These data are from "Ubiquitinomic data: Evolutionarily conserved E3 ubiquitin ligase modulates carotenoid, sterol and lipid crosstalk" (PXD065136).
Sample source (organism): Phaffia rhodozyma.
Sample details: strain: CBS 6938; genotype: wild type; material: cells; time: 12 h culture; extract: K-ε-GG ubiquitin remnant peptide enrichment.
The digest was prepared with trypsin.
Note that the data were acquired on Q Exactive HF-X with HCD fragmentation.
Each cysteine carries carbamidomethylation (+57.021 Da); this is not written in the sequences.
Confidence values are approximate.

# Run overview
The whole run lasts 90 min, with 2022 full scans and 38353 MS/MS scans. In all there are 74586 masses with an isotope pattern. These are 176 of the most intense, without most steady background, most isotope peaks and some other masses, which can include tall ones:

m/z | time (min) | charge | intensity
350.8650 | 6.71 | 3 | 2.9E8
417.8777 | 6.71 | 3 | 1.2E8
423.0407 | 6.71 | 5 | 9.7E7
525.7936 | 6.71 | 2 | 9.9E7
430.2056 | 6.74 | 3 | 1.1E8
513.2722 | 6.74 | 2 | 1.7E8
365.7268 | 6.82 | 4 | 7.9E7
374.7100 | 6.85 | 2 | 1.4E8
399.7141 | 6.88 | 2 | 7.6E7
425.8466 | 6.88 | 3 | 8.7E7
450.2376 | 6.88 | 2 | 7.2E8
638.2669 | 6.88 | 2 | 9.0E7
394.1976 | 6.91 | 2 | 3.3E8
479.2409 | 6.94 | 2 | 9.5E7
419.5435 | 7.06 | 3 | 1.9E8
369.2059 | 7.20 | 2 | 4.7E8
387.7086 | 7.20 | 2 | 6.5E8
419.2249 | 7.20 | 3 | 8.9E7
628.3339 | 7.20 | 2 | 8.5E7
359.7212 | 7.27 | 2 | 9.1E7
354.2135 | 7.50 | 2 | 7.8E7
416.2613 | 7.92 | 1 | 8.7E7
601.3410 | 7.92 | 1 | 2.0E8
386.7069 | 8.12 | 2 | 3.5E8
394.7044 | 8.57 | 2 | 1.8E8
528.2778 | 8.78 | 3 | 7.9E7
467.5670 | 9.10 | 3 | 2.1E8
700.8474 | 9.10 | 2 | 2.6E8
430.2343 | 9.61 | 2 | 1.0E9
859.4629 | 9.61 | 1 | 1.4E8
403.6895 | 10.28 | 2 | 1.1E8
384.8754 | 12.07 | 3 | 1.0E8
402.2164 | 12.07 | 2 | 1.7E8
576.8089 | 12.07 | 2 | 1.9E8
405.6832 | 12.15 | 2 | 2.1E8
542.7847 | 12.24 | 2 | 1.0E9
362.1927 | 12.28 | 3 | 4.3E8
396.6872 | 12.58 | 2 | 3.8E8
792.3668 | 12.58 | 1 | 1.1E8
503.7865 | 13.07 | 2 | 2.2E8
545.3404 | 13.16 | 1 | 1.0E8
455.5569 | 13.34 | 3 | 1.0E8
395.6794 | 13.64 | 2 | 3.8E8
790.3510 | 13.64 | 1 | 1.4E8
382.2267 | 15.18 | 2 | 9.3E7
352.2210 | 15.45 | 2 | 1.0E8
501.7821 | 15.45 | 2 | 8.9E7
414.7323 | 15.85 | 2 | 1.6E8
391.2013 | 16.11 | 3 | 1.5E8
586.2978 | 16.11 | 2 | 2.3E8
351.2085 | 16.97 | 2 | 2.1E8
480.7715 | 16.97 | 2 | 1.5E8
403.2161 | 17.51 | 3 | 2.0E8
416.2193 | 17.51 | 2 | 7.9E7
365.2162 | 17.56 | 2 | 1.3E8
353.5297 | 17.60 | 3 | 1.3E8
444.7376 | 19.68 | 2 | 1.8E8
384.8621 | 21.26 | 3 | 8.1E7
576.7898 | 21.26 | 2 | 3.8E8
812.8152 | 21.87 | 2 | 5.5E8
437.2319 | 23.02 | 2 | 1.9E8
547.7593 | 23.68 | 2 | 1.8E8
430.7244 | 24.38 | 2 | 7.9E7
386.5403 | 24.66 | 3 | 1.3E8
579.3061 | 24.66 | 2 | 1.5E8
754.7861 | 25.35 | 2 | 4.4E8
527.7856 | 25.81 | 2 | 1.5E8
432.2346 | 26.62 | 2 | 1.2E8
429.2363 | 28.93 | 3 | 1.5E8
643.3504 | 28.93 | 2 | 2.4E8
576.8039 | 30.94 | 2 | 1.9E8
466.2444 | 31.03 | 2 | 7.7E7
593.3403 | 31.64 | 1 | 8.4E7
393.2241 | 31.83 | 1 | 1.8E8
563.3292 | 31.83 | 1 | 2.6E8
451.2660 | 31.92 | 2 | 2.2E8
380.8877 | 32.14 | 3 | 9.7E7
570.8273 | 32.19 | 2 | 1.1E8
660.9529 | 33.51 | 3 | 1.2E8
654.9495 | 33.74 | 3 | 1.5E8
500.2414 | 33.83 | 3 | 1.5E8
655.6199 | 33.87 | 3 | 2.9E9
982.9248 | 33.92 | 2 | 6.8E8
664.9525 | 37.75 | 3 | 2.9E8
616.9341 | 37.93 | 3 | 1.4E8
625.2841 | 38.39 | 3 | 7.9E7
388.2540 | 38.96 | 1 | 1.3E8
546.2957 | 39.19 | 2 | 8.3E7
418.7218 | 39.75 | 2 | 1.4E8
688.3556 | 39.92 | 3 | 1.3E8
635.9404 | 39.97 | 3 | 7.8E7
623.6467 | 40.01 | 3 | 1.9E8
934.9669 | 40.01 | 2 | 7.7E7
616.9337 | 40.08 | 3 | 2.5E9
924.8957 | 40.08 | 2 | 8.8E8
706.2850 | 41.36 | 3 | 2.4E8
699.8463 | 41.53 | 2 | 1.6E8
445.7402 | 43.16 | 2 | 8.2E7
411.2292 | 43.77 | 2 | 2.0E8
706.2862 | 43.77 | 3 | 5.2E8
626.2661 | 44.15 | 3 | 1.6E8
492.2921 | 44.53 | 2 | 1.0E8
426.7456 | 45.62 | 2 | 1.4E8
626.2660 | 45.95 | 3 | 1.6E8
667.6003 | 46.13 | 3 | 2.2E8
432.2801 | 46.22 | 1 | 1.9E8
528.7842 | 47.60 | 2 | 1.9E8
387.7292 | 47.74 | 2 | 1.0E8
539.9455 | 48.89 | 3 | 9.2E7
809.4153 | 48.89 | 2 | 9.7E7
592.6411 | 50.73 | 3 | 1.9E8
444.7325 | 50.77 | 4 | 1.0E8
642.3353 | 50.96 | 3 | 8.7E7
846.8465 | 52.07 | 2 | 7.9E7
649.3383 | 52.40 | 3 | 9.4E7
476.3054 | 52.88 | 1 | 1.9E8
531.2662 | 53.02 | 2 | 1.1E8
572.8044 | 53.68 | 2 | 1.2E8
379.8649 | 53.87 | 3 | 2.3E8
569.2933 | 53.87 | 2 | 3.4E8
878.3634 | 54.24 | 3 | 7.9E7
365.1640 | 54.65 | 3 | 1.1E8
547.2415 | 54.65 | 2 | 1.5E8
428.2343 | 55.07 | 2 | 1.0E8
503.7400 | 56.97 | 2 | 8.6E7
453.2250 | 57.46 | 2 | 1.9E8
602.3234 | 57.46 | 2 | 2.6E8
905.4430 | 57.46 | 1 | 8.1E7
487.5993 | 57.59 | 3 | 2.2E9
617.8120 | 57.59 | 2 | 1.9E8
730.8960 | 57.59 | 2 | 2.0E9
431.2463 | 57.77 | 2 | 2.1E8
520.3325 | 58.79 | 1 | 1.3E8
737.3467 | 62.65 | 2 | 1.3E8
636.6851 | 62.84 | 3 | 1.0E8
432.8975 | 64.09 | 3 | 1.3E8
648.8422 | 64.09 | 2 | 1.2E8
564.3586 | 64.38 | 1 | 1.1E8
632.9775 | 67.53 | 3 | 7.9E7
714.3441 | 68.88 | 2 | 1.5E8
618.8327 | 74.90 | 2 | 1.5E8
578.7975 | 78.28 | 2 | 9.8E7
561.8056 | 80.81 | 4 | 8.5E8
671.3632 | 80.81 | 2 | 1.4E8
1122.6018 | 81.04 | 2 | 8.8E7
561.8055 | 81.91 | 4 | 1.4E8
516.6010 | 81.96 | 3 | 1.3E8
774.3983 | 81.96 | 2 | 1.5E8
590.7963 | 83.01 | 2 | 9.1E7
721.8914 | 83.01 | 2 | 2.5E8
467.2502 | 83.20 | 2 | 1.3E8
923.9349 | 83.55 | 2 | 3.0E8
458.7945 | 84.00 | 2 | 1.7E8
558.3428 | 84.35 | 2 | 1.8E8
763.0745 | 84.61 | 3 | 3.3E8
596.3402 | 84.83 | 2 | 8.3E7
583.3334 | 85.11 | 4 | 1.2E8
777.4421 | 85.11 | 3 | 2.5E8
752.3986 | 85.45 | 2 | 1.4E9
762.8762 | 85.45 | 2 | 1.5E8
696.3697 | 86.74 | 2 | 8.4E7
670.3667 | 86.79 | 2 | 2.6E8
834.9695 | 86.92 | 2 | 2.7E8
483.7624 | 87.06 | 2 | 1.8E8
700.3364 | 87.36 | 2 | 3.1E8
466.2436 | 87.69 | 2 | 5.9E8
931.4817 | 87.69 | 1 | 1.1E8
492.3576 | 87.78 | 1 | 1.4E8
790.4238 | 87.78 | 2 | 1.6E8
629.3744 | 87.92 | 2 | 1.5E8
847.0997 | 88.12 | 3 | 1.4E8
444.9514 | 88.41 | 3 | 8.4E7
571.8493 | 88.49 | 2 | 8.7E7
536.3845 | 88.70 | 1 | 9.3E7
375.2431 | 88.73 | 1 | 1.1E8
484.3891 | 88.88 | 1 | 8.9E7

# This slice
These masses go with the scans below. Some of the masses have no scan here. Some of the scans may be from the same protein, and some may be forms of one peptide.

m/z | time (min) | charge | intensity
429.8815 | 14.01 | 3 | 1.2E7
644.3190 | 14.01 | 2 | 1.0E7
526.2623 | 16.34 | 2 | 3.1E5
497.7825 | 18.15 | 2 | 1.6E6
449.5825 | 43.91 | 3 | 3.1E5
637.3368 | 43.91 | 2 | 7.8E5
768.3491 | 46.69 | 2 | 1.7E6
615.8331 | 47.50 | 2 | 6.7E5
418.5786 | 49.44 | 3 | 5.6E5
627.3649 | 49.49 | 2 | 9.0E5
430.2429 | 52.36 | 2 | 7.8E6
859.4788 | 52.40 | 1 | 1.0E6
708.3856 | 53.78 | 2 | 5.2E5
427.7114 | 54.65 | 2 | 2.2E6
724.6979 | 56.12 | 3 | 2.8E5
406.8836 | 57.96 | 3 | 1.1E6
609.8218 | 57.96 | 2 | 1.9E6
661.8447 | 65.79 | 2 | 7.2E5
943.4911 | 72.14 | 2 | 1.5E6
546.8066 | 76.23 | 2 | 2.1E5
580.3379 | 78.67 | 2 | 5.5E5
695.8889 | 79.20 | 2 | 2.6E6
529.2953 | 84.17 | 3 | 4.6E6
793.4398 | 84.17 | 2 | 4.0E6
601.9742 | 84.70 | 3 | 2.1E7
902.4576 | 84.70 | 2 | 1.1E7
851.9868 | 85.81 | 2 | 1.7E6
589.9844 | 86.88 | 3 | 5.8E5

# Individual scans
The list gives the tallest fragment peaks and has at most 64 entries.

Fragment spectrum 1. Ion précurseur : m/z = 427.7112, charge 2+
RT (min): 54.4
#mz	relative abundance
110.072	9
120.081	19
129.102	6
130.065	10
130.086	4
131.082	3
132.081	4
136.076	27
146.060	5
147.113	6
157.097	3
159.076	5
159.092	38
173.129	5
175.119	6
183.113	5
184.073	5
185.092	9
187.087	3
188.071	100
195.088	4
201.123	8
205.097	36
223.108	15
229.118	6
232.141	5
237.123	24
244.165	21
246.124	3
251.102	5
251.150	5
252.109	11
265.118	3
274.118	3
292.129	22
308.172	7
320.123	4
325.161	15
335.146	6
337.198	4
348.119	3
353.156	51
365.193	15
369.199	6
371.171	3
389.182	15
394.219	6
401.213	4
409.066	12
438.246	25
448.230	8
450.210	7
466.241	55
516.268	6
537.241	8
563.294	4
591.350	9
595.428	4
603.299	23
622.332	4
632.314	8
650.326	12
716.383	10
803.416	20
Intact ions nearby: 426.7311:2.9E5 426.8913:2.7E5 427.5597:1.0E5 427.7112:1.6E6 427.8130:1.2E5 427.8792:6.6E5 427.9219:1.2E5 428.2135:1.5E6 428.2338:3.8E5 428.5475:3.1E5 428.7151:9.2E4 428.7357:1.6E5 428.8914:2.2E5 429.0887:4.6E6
Fragment assignments: 110.072 imm. H; 131.082 a2; 159.076 b2; 159.092 imm. W; 187.087 y1-H2O; 205.097 y1; 252.109 internal-GGH; 274.118 y2-H2O; 292.129 y2; 308.172 internal-GHI; 325.161 a4; 335.146 b4-H2O; 353.156 b4; 365.193 internal-GGHI; 371.171 y3-H2O; 389.182 y3; 438.246 a5; 448.230 b5-H2O; 466.241 b5; 563.294 b6; 622.332 a7; 632.314 b7-H2O; 650.326 b7
Assignment: TGGHIPSW (prob. 99%)

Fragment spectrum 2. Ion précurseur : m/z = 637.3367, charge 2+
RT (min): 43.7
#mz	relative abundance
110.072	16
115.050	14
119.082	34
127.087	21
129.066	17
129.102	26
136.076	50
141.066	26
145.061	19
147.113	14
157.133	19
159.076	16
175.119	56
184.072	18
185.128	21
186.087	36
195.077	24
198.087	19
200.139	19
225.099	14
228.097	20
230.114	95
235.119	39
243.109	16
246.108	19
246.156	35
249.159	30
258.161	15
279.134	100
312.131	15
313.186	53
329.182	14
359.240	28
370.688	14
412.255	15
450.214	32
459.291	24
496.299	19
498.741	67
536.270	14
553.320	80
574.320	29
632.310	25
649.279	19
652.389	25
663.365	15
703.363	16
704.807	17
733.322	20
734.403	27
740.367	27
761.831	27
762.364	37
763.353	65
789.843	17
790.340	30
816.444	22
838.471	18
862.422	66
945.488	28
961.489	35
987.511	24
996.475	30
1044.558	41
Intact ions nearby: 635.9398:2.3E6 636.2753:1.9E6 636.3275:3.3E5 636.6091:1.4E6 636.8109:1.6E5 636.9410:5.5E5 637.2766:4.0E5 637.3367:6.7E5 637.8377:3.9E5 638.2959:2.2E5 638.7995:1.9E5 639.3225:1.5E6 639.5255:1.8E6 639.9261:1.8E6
Fragment assignments: 157.133 a2; 175.119 y1; 185.128 b2; 313.186 b3; 412.255 b4; 536.270 y10-H2O++; 632.310 y6; 763.353 y7; 862.422 y8; 961.489 y9
Assignment: ALQVVMNQTGGR (prob. 90%)

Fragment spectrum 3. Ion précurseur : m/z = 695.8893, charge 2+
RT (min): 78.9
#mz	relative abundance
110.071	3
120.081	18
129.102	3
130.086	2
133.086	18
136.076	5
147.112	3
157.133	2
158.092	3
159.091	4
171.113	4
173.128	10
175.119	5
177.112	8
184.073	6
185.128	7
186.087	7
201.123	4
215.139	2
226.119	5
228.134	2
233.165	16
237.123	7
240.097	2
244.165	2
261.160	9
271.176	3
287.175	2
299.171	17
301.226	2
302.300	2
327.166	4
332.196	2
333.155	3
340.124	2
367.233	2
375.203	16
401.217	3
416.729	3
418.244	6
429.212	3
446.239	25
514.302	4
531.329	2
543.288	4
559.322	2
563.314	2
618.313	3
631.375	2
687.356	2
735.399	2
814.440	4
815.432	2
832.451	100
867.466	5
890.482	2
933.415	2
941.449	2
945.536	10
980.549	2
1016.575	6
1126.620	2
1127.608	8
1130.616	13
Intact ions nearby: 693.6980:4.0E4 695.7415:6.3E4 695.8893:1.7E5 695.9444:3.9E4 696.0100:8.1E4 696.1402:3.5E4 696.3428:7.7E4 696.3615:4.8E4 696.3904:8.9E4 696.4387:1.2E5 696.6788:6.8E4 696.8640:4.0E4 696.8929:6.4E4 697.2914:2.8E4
Fragment assignments: 120.081 imm. F; 157.133 internal-AL-CO; 158.092 y1-NH3; 173.128 internal-SL-CO; 175.119 y1; 185.128 internal-AL; 186.087 internal-NA; 201.123 internal-SL; 215.139 internal-LT; 228.134 internal-IN; 233.165 a2; 261.160 b2; 299.171 internal-INA; 375.203 b3; 416.729 y8++; 418.244 a4; 429.212 b4-NH3; 446.239 b4; 531.329 a5; 559.322 b5; 563.314 y5; 735.399 y7; 814.440 y8-H2O; 815.432 y8-NH3; 832.451 y8; 945.536 y9; 1016.575 y10; 1130.616 y11
Assignment: FINALPTASLTSR (prob. 99%)

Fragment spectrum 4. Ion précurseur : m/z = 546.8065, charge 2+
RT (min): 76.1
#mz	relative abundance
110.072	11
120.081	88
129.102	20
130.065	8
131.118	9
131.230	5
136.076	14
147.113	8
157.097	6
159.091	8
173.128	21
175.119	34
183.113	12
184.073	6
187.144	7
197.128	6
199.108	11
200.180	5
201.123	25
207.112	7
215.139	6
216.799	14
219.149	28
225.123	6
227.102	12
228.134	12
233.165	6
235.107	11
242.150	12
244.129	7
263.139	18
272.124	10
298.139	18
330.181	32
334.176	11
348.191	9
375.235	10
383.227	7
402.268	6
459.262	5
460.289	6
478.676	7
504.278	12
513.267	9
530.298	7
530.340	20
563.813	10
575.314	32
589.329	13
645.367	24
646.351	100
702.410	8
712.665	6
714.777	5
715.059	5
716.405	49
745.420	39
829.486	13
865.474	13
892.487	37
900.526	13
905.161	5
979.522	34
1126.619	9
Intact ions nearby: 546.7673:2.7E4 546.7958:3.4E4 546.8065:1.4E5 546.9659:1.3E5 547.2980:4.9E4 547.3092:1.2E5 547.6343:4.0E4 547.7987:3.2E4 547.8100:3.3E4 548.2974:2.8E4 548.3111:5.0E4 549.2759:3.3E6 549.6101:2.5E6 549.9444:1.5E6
Fragment assignments: 120.081 imm. F; 173.128 a2; 175.119 y1; 183.113 b2-H2O; 201.123 b2; 207.112 internal-SF-CO; 235.107 internal-SF; 242.150 internal-VAA; 272.124 internal-AAE; 330.181 b3-H2O; 334.176 internal-SFV; 348.191 b3; 375.235 y3; 504.278 y4; 575.314 y5; 589.329 b6; 646.351 y6; 745.420 y7; 892.487 y8; 979.522 y9
Assignment: ISFVAAELSR (prob. 99%)

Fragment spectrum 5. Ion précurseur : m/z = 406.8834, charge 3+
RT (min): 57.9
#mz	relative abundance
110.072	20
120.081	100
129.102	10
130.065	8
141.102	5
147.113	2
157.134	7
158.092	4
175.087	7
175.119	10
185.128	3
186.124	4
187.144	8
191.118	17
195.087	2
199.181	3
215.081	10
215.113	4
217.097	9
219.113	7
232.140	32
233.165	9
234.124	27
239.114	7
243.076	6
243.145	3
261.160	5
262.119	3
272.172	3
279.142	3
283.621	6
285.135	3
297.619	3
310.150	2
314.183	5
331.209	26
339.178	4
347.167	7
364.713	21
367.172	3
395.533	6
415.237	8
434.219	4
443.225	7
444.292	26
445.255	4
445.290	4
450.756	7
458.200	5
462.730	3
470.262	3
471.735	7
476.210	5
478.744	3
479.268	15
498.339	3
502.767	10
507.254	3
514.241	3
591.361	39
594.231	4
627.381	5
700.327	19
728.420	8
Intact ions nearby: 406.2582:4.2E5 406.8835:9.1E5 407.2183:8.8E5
Fragment assignments: 110.072 imm. H; 120.081 imm. F; 158.092 y1-NH3; 175.119 y1; 215.113 y2-NH3; 232.140 y2; 233.165 internal-FI-CO; 234.124 a2; 239.114 internal-TH; 261.160 internal-FI; 262.119 b2; 285.135 internal-HF; 310.150 internal-ATH; 314.183 y3-NH3; 331.209 y3; 364.713 y6++; 367.172 internal-GATH; 415.237 y7++; 444.292 y4; 450.756 y8++; 470.262 y9-H2O++; 479.268 y9++; 591.361 y5; 728.420 y6
Assignment: NFGATHFIVGR (prob. 99%)

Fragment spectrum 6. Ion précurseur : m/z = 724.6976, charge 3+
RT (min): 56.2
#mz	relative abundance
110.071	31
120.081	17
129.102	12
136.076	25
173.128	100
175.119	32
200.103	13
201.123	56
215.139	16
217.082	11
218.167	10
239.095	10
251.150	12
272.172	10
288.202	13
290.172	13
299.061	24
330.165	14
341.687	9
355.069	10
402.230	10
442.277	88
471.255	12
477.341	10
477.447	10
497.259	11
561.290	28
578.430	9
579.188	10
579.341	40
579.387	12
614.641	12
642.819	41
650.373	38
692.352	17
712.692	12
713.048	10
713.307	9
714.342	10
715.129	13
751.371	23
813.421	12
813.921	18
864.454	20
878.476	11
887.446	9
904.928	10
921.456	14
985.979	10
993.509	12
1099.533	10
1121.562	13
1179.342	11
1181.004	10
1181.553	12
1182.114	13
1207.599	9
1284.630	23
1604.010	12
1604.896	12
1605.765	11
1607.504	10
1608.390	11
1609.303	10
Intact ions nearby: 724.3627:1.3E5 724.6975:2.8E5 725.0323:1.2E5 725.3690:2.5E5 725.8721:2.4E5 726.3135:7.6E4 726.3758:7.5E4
Fragment assignments: 110.071 imm. H; 136.076 imm. Y; 173.128 a2; 175.119 y1; 201.123 b2; 217.082 internal-ES; 290.172 y5++; 330.165 b3; 442.277 y4; 471.255 internal-EK[GG]V; 497.259 y9++; 561.290 y11++; 614.641 y16+++; 642.819 y12++; 650.373 y6; 692.352 y13++; 813.421 y14++; 813.921 y14++ isotope; 878.476 y8; 887.446 b7; 904.928 b16-H2O++; 921.456 y16++; 985.979 y17++; 993.509 y9; 1121.562 y11; 1284.630 y12
Assignment: SLESEK[GG]VYGADDIAHPAVR picked at isotope +1 (prob. 99%)

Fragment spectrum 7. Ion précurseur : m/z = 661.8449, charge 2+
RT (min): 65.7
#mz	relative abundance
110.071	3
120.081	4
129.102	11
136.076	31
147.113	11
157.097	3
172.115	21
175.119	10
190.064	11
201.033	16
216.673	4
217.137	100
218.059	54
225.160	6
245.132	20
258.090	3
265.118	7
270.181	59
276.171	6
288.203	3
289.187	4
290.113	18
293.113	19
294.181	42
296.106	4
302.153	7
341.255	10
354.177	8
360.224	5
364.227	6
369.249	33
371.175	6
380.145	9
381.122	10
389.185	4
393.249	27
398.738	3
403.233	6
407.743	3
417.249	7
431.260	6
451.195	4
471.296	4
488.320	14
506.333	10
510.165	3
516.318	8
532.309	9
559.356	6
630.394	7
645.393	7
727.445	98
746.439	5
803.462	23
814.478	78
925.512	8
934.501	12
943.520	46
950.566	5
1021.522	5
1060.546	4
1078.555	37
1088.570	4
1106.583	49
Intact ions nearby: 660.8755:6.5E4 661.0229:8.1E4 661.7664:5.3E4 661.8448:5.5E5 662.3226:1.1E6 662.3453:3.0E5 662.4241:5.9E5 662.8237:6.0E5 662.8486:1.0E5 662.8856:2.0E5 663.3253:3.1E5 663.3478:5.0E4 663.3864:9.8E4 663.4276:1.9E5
Fragment assignments: 129.102 y1-H2O; 147.113 y1; 217.137 a2; 245.132 b2; 289.187 y3; 302.153 b3; 360.224 y4; 371.175 b4-H2O; 389.185 b4; 431.260 y5; 532.309 y6; 645.393 y7; 746.439 y8; 803.462 y9; 934.501 y10; 1060.546 y12-H2O; 1078.555 y12
Assignment: MIGSMGTLTAAAAK (prob. 99%)

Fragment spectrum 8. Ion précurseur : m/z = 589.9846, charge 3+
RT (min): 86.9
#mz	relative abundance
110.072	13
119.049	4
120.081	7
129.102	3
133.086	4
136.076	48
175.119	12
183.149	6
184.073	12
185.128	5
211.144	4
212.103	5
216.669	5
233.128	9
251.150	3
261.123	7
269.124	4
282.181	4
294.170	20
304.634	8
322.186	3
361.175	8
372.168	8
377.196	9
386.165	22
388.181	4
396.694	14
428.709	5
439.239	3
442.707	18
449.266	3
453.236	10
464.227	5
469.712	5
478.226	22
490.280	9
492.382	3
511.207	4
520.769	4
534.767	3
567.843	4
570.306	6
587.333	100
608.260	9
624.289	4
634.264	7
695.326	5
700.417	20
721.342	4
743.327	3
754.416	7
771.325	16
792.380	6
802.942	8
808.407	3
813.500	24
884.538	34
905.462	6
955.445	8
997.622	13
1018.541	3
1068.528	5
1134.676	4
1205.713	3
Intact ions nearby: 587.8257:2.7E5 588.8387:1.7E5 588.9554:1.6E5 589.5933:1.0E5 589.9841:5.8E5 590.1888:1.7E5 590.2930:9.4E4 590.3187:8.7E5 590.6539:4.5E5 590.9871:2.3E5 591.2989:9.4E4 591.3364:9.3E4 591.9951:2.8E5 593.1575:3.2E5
Fragment assignments: 110.072 imm. H; 136.076 imm. Y; 175.119 y1; 183.149 internal-LP-CO; 185.128 internal-LA; 211.144 internal-LP; 212.103 internal-PN; 233.128 a2; 251.150 internal-HL; 261.123 b2; 269.124 internal-PNG; 282.181 internal-PLA; 294.170 y5++; 322.186 internal-AHL; 377.196 y3; 386.165 b7++; 442.707 b8++; 469.712 b9-NH3++; 478.226 b9++; 490.280 y4; 534.767 b10++; 567.843 y10++; 570.306 y5-NH3; 587.333 y5; 608.260 internal-PNGMAH; 634.264 b6; 700.417 y6; 743.327 a7; 754.416 y14++; 771.325 b7; 802.942 y15++; 813.500 y7; 884.538 y8; 955.445 b9; 997.622 y9; 1068.528 b10; 1134.676 y10; 1205.713 y11
Assignment: YPNGMAHLALLPLAMR (prob. 99%)

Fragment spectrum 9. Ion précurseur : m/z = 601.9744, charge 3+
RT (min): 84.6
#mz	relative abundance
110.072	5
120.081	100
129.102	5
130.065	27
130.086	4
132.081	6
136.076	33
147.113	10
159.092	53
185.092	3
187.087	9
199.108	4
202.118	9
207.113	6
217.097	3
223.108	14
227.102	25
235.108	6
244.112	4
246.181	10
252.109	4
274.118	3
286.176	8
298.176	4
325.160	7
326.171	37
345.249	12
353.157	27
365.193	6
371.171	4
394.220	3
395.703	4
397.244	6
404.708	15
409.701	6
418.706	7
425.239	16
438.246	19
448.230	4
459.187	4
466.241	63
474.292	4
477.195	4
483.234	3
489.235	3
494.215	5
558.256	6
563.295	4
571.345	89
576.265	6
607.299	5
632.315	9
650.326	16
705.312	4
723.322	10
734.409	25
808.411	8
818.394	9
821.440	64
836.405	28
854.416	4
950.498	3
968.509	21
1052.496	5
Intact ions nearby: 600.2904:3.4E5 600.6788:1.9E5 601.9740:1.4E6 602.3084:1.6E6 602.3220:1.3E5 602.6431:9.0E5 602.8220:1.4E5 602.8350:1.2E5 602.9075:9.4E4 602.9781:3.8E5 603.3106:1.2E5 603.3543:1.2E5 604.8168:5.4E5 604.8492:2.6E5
Relative to scan 1, the neutral mass is about 949.49 Da heavier. Shared peaks include scan 1's b4, b5, b6 and b7.
Fragment assignments: 110.072 imm. H; 120.081 imm. F; 129.102 y1-H2O; 130.086 y1-NH3; 136.076 imm. Y; 147.113 y1; 159.092 imm. W; 185.092 internal-PS; 199.108 internal-PE-CO; 207.113 internal-FS-CO; 217.097 internal-FS-H2O; 227.102 internal-PE; 235.108 internal-FS; 246.181 y2; 252.109 internal-GGH; 274.118 internal-SW; 286.176 y5++; 298.176 internal-IPS; 325.160 a4; 326.171 internal-PEV; 345.249 y3; 353.157 b4; 365.193 internal-GGHI; 371.171 internal-PSW; 409.701 b8-H2O++; 418.706 b8++; 425.239 internal-PEVV; 438.246 a5; 448.230 b5-H2O; 466.241 b5; 474.292 y4; 477.195 internal-SYPE; 483.234 b9-H2O++; 489.235 internal-YPEV; 563.295 b6; 571.345 y5; 632.315 b7-H2O; 650.326 b7; 734.409 y6; 808.411 a8; 818.394 b8-H2O; 821.440 y7; 836.405 b8; 950.498 y8-H2O; 968.509 y8; 1052.496 b10-H2O
Assignment: TGGHIPSWFSYPEVVK (prob. 99%)

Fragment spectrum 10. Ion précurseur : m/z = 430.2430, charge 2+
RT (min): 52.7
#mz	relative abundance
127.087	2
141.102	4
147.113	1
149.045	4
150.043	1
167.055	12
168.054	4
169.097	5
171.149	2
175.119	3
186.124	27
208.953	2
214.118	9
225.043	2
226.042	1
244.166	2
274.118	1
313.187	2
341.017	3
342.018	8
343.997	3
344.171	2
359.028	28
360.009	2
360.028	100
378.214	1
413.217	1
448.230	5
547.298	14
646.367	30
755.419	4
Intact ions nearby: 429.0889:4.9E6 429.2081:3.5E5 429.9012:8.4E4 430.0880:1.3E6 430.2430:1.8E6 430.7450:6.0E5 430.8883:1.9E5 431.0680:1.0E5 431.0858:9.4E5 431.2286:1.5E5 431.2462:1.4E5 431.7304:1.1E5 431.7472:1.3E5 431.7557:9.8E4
Fragment assignments: 175.119 y1; 186.124 a2; 214.118 b2; 313.187 b3; 344.171 y2-NH3; 448.230 y3; 547.298 y4; 646.367 y5
Assignment: NVVVSWR (prob. 99%)

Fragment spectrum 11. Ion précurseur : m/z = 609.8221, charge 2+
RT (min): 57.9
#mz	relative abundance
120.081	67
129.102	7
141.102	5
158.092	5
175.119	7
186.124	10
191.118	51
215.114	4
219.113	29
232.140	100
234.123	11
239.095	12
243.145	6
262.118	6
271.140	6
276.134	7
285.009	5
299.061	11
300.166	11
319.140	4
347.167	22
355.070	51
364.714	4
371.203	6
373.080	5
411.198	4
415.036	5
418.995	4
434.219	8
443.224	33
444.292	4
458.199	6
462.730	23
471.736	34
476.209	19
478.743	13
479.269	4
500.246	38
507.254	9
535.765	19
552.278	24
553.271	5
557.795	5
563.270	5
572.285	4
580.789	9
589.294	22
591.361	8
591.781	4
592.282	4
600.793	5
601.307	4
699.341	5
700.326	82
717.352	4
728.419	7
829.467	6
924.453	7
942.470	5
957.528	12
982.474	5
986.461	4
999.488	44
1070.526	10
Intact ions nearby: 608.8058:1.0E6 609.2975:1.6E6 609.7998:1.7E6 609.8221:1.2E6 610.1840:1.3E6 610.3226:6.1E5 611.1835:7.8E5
The same neutral mass as scan 5, in a different charge state and at about the same time. Recurring here: that scan's b2, y1, y2, y4, y5, y6, y6++ and y9++.
Fragment assignments: 120.081 imm. F; 158.092 y1-NH3; 175.119 y1; 215.114 y2-NH3; 232.140 y2; 234.123 a2; 262.118 b2; 276.134 internal-FGA; 319.140 b3; 364.714 y6++; 444.292 y4; 479.269 y9++; 591.361 y5; 601.307 precursor-NH3++; 728.419 y6; 829.467 y7; 957.528 y9
Assignment: NFGATHFIVGR (prob. 99%)

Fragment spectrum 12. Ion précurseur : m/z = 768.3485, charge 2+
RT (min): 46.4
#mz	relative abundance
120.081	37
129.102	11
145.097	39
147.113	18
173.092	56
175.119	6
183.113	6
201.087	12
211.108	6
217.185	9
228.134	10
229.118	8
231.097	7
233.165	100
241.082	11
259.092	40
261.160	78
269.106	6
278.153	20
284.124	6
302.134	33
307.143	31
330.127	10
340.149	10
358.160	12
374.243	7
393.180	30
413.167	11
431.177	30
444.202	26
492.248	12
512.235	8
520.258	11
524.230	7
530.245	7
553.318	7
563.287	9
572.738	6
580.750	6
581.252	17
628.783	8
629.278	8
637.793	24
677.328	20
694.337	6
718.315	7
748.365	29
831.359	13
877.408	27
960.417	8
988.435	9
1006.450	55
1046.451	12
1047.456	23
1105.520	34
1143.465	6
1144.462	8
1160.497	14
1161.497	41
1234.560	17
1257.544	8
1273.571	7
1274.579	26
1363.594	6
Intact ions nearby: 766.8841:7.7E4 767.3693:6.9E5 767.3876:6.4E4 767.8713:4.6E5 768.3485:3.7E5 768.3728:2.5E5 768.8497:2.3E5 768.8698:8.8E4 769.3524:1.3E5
Fragment assignments: 129.102 y1-H2O; 145.097 a2; 147.113 y1; 173.092 b2; 278.153 y2; 284.124 b3-H2O; 302.134 b3; 330.127 internal-AEE; 340.149 internal-EEV-H2O; 358.160 internal-EEV; 393.180 y3; 413.167 b4-H2O; 431.177 b4; 492.248 y4; 512.235 b5-H2O; 530.245 b5; 563.287 y5; 677.328 y6; 748.365 y7; 877.408 y8; 988.435 y9-H2O; 1006.450 y9; 1105.520 y10; 1234.560 y11; 1363.594 y12
Assignment: TAEEVEEANAVDMK (prob. 99%)

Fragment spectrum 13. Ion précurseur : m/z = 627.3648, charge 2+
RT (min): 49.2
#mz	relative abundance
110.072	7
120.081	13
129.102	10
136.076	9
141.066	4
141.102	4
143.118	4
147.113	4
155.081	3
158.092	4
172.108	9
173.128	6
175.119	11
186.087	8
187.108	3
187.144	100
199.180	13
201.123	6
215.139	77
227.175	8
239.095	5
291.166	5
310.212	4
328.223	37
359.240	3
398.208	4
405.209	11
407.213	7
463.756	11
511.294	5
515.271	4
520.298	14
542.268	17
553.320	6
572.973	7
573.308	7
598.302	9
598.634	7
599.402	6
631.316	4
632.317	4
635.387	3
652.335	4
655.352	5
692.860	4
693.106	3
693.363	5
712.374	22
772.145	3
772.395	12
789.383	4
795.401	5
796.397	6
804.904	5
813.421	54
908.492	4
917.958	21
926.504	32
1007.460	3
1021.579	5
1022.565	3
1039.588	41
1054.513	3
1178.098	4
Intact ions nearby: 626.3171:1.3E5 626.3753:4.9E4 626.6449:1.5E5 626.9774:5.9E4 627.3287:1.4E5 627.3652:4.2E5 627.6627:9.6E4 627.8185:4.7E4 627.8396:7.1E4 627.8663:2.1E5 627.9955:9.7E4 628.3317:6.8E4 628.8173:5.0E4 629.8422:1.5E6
Fragment assignments: 110.072 imm. H; 129.102 y1-H2O; 147.113 y1; 187.108 y2-NH3; 187.144 a2; 199.180 internal-IL-CO; 215.139 b2; 227.175 internal-IL; 291.166 y3; 310.212 b3-H2O; 328.223 b3; 398.208 y8-H2O++; 405.209 y4; 407.213 y8++; 463.756 y9++; 511.294 y10-H2O++; 520.298 y10++; 542.268 y5; 655.352 y6; 712.374 y7; 796.397 y8-NH3; 813.421 y8; 908.492 y9-H2O; 926.504 y9; 1021.579 y10-H2O; 1022.565 y10-NH3; 1039.588 y10
Assignment: TILLTGLHNSGK (prob. 99%)

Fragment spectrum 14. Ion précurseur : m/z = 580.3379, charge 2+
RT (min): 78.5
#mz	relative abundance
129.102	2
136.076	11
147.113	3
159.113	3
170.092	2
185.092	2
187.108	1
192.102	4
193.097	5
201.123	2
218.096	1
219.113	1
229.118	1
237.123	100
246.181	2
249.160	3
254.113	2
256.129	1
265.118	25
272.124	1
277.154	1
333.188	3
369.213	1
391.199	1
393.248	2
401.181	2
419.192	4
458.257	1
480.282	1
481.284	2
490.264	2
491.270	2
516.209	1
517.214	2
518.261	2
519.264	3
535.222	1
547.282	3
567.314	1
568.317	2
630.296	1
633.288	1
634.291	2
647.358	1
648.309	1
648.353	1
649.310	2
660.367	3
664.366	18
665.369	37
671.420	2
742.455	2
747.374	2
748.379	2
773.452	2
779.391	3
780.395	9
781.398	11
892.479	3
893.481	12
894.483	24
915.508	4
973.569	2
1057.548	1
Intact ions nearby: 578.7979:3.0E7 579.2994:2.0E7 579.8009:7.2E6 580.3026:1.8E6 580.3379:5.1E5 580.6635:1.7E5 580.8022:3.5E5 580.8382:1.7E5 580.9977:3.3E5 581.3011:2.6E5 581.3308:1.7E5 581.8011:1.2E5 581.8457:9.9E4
Fragment assignments: 159.113 a2; 187.108 b2; 256.129 b3-H2O; 369.213 b4-H2O; 490.264 y4; 547.282 y5; 660.367 y6; 773.452 y7; 973.569 y9
Assignment: SVSLLLGDTVR (prob. 90%)
Likely also present: TYLDPSSFVK, charge 2, m/z 578.80; its peaks: 147.113 y1; 246.181 y2; 265.118 b2; 393.248 y3; 480.282 y4; 567.314 y5; 664.366 y6; 779.391 y7; 892.479 y8

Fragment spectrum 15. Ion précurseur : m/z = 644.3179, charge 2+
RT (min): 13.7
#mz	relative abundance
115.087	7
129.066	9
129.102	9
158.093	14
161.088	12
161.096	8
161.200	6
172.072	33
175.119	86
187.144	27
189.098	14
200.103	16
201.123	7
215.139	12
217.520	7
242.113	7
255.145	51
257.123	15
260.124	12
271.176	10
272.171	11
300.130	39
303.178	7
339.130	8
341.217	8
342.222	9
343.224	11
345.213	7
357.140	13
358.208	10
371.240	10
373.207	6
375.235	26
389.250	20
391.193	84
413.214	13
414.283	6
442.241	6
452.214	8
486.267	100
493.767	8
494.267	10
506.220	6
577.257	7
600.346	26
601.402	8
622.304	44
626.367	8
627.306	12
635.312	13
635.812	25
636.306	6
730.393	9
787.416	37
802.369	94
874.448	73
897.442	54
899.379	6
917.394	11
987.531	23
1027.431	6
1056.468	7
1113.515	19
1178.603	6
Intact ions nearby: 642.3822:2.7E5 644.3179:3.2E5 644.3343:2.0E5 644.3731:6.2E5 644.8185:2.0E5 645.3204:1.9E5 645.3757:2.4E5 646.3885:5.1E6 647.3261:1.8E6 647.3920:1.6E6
Fragment assignments: 158.093 y1-NH3; 175.119 y1; 187.144 a2; 200.103 internal-QA; 215.139 b2; 371.240 b3; 391.193 y3; 486.267 b4; 506.220 y4; 577.257 y5; 635.312 precursor-H2O++; 802.369 y7; 897.442 b8; 899.379 y8-H2O; 917.394 y8; 1056.468 y9-NH3; 1113.515 b10
Assignment: TLRDPQADSER (prob. 99%)

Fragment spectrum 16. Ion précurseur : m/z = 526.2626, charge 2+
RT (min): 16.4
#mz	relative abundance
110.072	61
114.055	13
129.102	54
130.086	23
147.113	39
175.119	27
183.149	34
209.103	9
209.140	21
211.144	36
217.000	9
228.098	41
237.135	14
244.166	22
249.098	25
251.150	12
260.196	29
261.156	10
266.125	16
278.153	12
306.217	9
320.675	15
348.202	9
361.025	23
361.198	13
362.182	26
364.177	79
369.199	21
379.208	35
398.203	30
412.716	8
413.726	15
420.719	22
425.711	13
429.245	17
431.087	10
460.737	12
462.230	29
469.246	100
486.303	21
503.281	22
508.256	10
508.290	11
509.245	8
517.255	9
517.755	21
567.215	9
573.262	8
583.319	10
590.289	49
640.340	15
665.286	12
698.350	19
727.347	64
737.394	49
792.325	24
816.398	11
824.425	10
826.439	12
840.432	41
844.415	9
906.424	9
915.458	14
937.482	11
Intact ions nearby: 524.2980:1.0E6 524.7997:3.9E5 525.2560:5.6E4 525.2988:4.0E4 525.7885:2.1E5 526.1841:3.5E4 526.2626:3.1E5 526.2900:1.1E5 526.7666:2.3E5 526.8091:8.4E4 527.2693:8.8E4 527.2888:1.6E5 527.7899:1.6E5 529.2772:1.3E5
Fragment assignments: 110.072 imm. H; 114.055 b1; 129.102 y1-H2O; 130.086 y1-NH3; 147.113 y1; 228.098 b2; 260.196 y2; 320.675 y6++; 369.199 y7++; 412.716 y8++; 460.737 y9-H2O++; 503.281 y5; 517.255 precursor-H2O++; 640.340 y6; 737.394 y7; 792.325 b8; 824.425 y8
Assignment: [Acetyl]-ANSPHGGELK (prob. 99%)
Likely also present: ILKDGPPAGGK, charge 2, m/z 526.81; its peaks: 261.156 y3; 429.245 y5; 583.319 y7; 698.350 y8; 826.439 y9

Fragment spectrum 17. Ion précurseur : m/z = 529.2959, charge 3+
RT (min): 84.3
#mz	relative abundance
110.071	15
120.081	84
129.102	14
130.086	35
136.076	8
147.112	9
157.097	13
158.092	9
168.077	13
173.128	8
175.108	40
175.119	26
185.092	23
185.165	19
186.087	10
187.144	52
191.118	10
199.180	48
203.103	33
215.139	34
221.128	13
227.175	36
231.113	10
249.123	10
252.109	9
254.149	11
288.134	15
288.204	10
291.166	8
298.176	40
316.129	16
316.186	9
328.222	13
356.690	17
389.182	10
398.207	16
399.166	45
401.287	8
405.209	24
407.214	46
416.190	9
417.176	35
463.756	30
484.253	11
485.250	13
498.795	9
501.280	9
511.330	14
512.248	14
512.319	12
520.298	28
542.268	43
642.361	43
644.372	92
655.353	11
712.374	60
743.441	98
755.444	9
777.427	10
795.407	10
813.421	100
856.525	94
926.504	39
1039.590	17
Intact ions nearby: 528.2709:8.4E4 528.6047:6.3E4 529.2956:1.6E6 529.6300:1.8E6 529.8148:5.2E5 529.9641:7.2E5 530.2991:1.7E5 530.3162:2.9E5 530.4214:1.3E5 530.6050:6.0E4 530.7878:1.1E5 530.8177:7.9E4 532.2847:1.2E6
Relative to scan 13, this peptide measures about 332.15 Da heavier. Shared peaks include scan 13's y6, y7, y8, y8++, y9, y9++, y10 and y10++.
Fragment assignments: 110.071 imm. H; 120.081 imm. F; 129.102 y1-H2O; 130.086 y1-NH3; 147.112 y1; 158.092 a2; 168.077 b2-H2O; 186.087 b2; 187.144 internal-TI-CO; 199.180 internal-IL-CO; 215.139 internal-TI; 221.128 internal-FT-CO; 227.175 internal-IL; 231.113 internal-FT-H2O; 249.123 internal-FT; 252.109 internal-HN; 291.166 y3; 316.129 b3-NH3; 328.222 internal-TIL; 356.690 y7++; 398.207 y8-H2O++; 405.209 y4; 407.214 y8++; 416.190 b4-H2O; 417.176 b4-NH3; 463.756 y9++; 520.298 y10++; 542.268 y5; 642.361 b6-H2O; 655.353 y6; 712.374 y7; 755.444 b7-H2O; 795.407 y8-H2O; 813.421 y8; 926.504 y9; 1039.590 y10
Assignment: QGFTILLTGLHNSGK (prob. 99%)
Likely also present: TTLVDQLLR, charge 2, m/z 529.81; its peaks: 175.119 y1; 203.103 b2; 288.204 y2; 316.186 b3; 401.287 y3; 644.372 y5; 743.441 y6; 856.525 y7

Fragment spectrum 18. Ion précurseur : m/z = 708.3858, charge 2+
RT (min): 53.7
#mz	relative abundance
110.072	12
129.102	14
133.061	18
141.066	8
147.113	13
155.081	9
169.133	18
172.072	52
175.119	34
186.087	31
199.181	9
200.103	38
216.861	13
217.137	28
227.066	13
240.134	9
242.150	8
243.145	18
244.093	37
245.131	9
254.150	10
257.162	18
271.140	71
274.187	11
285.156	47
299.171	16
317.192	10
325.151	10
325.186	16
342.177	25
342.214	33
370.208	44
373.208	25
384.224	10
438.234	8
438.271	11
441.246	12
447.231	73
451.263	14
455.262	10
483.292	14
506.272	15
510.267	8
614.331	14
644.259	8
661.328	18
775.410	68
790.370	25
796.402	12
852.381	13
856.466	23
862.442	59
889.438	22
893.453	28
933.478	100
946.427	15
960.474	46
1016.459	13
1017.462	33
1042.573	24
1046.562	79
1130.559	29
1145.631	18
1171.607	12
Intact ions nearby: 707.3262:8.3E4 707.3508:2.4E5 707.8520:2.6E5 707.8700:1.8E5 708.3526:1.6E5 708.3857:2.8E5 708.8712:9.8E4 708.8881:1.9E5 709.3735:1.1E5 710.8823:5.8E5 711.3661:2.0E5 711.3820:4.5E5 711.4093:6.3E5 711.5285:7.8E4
Fragment assignments: 175.119 y1; 200.103 b3; 242.150 internal-AAV; 243.145 a4; 271.140 b4; 299.171 internal-GAAV; 342.214 a5; 370.208 b5; 483.292 b6; 506.272 y4; 661.328 y6-NH3; 775.410 y7; 862.442 y8; 933.478 y9; 1046.562 y10; 1145.631 y11
Assignment: AGAAVIASPTAPYAR (prob. 99%)
Likely also present: ANVGIAVEGATDAAR, charge 2, m/z 707.87; its peaks: 186.087 b2; 285.156 b3; 317.192 y3; 342.177 b4; 455.262 b5; 790.370 y8; 889.438 y9; 960.474 y10

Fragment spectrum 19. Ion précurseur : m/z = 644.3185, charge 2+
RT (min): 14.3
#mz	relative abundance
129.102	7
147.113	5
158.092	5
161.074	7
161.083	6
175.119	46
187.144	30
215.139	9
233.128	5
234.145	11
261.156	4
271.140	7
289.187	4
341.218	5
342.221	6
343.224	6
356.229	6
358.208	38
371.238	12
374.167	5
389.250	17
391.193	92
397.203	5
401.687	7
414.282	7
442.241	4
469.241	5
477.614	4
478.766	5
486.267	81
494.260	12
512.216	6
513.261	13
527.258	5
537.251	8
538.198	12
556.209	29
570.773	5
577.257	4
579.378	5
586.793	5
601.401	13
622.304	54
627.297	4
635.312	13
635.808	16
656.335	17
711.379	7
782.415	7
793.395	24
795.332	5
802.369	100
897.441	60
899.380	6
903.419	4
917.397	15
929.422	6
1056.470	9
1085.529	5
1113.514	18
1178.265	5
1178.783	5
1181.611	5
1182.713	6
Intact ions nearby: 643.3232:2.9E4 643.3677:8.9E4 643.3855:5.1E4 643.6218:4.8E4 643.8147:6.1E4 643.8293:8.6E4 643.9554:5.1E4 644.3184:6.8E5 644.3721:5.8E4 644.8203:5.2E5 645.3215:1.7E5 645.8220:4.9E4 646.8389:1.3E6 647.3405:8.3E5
Same precursor as scan 15. Shared peaks include scan 15's b4, b8, b10, y1, y3, y5, y7 and y8.
Fragment assignments: 158.092 y1-NH3; 175.119 y1; 187.144 a2; 215.139 b2; 371.238 b3; 374.167 y3-NH3; 391.193 y3; 401.687 y7++; 469.241 b4-NH3; 486.267 b4; 537.251 y9++; 577.257 y5; 635.312 precursor-H2O++; 635.808 precursor-NH3++; 711.379 b6; 782.415 b7; 802.369 y7; 897.441 b8; 899.380 y8-H2O; 917.397 y8; 1056.470 y9-NH3; 1113.514 b10
Assignment: TLRDPQADSER (prob. 99%)

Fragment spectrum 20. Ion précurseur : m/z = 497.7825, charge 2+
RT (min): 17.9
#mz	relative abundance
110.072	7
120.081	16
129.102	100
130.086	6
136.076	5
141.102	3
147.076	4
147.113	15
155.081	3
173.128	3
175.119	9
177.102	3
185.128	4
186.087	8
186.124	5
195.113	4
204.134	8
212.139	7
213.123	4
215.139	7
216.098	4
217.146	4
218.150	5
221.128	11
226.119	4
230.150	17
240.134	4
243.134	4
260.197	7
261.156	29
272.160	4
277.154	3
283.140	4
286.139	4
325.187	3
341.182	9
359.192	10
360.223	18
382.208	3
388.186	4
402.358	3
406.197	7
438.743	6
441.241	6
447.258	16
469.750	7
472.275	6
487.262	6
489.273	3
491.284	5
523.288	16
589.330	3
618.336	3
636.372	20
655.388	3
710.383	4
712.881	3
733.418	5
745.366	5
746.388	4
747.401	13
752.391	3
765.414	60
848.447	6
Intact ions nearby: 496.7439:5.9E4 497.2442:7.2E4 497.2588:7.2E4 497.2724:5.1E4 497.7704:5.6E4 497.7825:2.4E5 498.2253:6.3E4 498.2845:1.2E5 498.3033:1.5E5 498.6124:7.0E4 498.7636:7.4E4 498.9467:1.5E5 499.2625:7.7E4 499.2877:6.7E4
Fragment assignments: 129.102 y1-H2O; 130.086 y1-NH3; 136.076 imm. Y; 147.113 y1; 186.124 y2-H2O; 204.134 y2; 212.139 b2-H2O; 213.123 b2-NH3; 215.139 internal-EL-CO; 230.150 b2; 243.134 internal-EL; 261.156 y3; 277.154 internal-LY; 341.182 b3-H2O; 359.192 b3; 360.223 y4; 388.186 internal-ELY-H2O; 406.197 internal-ELY; 438.743 y8-NH3++; 447.258 y8++; 472.275 b4; 489.273 precursor-NH3++; 523.288 y5; 636.372 y6; 747.401 y7-H2O; 765.414 y7; 848.447 b8
Assignment: TKELYVGGK (prob. 99%)

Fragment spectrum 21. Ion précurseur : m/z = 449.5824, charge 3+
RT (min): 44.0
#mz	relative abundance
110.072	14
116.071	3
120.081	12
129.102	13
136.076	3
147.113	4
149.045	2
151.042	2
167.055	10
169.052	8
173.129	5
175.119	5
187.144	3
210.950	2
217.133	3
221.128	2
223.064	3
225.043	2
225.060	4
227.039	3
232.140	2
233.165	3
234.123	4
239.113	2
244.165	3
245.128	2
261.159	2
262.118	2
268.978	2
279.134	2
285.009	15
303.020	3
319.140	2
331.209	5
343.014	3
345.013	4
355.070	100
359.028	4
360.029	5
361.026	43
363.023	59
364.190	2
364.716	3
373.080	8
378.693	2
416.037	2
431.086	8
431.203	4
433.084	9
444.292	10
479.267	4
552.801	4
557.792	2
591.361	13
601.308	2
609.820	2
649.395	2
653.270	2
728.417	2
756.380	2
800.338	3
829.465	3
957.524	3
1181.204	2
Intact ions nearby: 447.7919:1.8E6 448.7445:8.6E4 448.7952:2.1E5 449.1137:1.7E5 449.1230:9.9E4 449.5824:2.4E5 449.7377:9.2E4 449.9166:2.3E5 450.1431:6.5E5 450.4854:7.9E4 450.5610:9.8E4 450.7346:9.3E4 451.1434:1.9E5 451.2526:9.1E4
Relative to scan 11, the neutral mass is about 128.10 Da heavier. Shared peaks include scan 11's y2, y4, y5, y6, y6++, y7, y9 and y9++.
Fragment assignments: 110.072 imm. H; 120.081 imm. F; 175.119 y1; 232.140 y2; 331.209 y3; 364.716 y6++; 378.693 b7++; 444.292 y4; 479.267 y9++; 552.801 y10++; 591.361 y5; 601.308 b6-H2O; 609.820 y11++; 728.417 y6; 756.380 b7; 829.465 y7; 957.524 y9
Assignment: KNFGATHFIVGR (prob. 99%)

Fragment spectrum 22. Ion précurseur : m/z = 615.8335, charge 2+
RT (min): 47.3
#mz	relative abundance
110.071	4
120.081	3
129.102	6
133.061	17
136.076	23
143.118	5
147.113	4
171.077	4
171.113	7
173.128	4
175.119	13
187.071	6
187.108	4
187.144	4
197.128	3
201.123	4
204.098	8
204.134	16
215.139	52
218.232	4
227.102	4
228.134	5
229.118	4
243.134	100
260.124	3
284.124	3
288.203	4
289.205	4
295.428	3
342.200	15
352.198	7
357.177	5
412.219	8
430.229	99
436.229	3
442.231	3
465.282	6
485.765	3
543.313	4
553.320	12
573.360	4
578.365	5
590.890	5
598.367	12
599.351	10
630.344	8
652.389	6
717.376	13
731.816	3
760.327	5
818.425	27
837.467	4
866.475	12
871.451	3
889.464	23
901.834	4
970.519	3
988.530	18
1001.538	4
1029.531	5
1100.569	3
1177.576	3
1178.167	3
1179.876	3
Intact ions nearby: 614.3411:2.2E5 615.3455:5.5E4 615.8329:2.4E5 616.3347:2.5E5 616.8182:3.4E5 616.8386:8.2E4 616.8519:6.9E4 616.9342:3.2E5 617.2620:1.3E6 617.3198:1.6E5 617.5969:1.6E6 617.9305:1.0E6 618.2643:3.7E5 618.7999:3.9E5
Fragment assignments: 129.102 y1-H2O; 143.118 internal-VA-CO; 147.113 y1; 171.113 internal-VA; 173.128 internal-SI-CO; 187.071 internal-EG; 187.108 y2-NH3; 201.123 internal-SI; 204.134 y2; 215.139 a2; 227.102 internal-PE; 229.118 internal-EV; 243.134 b2; 260.124 internal-ATS; 284.124 internal-PEG; 342.200 b3; 412.219 y4-H2O; 430.229 y4; 436.229 y9-H2O++; 485.765 y10-H2O++; 543.313 y5; 630.344 y6; 717.376 y7; 818.425 y8; 871.451 y9-H2O; 889.464 y9; 970.519 y10-H2O; 988.530 y10
Assignment: LEVATSSIPEGK (prob. 99%)

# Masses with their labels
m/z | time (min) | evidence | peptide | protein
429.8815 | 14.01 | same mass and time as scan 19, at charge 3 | TLRDPQADSER | Cytochrome b-c1 complex subunit Rieske, mitochondrial (A0A0F7SN54)
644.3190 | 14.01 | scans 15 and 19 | TLRDPQADSER | Cytochrome b-c1 complex subunit Rieske, mitochondrial (A0A0F7SN54)
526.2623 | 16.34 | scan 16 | [Acetyl]-ANSPHGGELK | MET3
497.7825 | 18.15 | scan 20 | TKELYVGGK | MET3
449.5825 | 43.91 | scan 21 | KNFGATHFIVGR | MET3
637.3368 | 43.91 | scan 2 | ALQVVMNQTGGR | MET3
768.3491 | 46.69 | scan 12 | TAEEVEEANAVDMK | Cytochrome b-c1 complex subunit Rieske, mitochondrial (A0A0F7SN54)
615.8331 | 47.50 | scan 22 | LEVATSSIPEGK | Cytochrome b-c1 complex subunit Rieske, mitochondrial (A0A0F7SN54)
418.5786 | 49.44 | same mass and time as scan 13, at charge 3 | TILLTGLHNSGK | MET3
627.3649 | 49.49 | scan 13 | TILLTGLHNSGK | MET3
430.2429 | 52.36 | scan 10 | NVVVSWR | Cytochrome b-c1 complex subunit Rieske, mitochondrial (A0A0F7SN54)
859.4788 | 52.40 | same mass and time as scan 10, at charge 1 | NVVVSWR | Cytochrome b-c1 complex subunit Rieske, mitochondrial (A0A0F7SN54)
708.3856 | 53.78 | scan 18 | AGAAVIASPTAPYAR | MET3
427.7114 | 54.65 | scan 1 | TGGHIPSW | MET3
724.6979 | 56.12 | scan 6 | SLESEK[GG]VYGADDIAHPAVR picked at isotope +1 | MET3
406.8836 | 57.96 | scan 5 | NFGATHFIVGR | MET3
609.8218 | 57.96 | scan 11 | NFGATHFIVGR | MET3
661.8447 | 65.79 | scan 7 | MIGSMGTLTAAAAK | Cytochrome b-c1 complex subunit Rieske, mitochondrial (A0A0F7SN54)
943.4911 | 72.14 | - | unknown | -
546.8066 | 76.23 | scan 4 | ISFVAAELSR | MET3
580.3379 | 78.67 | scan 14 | SVSLLLGDTVR | MET3
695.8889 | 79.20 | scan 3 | FINALPTASLTSR | Cytochrome b-c1 complex subunit Rieske, mitochondrial (A0A0F7SN54)
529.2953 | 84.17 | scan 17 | QGFTILLTGLHNSGK | MET3
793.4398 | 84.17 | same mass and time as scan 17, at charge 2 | QGFTILLTGLHNSGK | MET3
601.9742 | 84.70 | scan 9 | TGGHIPSWFSYPEVVK | MET3
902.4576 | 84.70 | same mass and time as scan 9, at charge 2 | TGGHIPSWFSYPEVVK | MET3
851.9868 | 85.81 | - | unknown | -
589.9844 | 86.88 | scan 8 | YPNGMAHLALLPLAMR | MET3

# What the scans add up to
- Scans 1, 2, 4, 5, 6, 8, 9, 11, 13, 14, 16, 17, 18, 20 and 21: 14 peptides of Sulfate adenylyltransferase (MET3, A0A0F7SWR0, Phaffia rhodozyma). These scans cover residues 2-11, 128-146, 152-160, 252-267, 282-293, 369-384, 396-410, 416-438 and 459-483 of its 578 residues.
- Scans 3, 7, 10, 12, 15, 19 and 22: 6 peptides of Cytochrome b-c1 complex subunit Rieske, mitochondrial (A0A0F7SN54, Phaffia rhodozyma). These scans cover residues 11-23, 116-129, 151-169 and 179-203 of its 274 residues.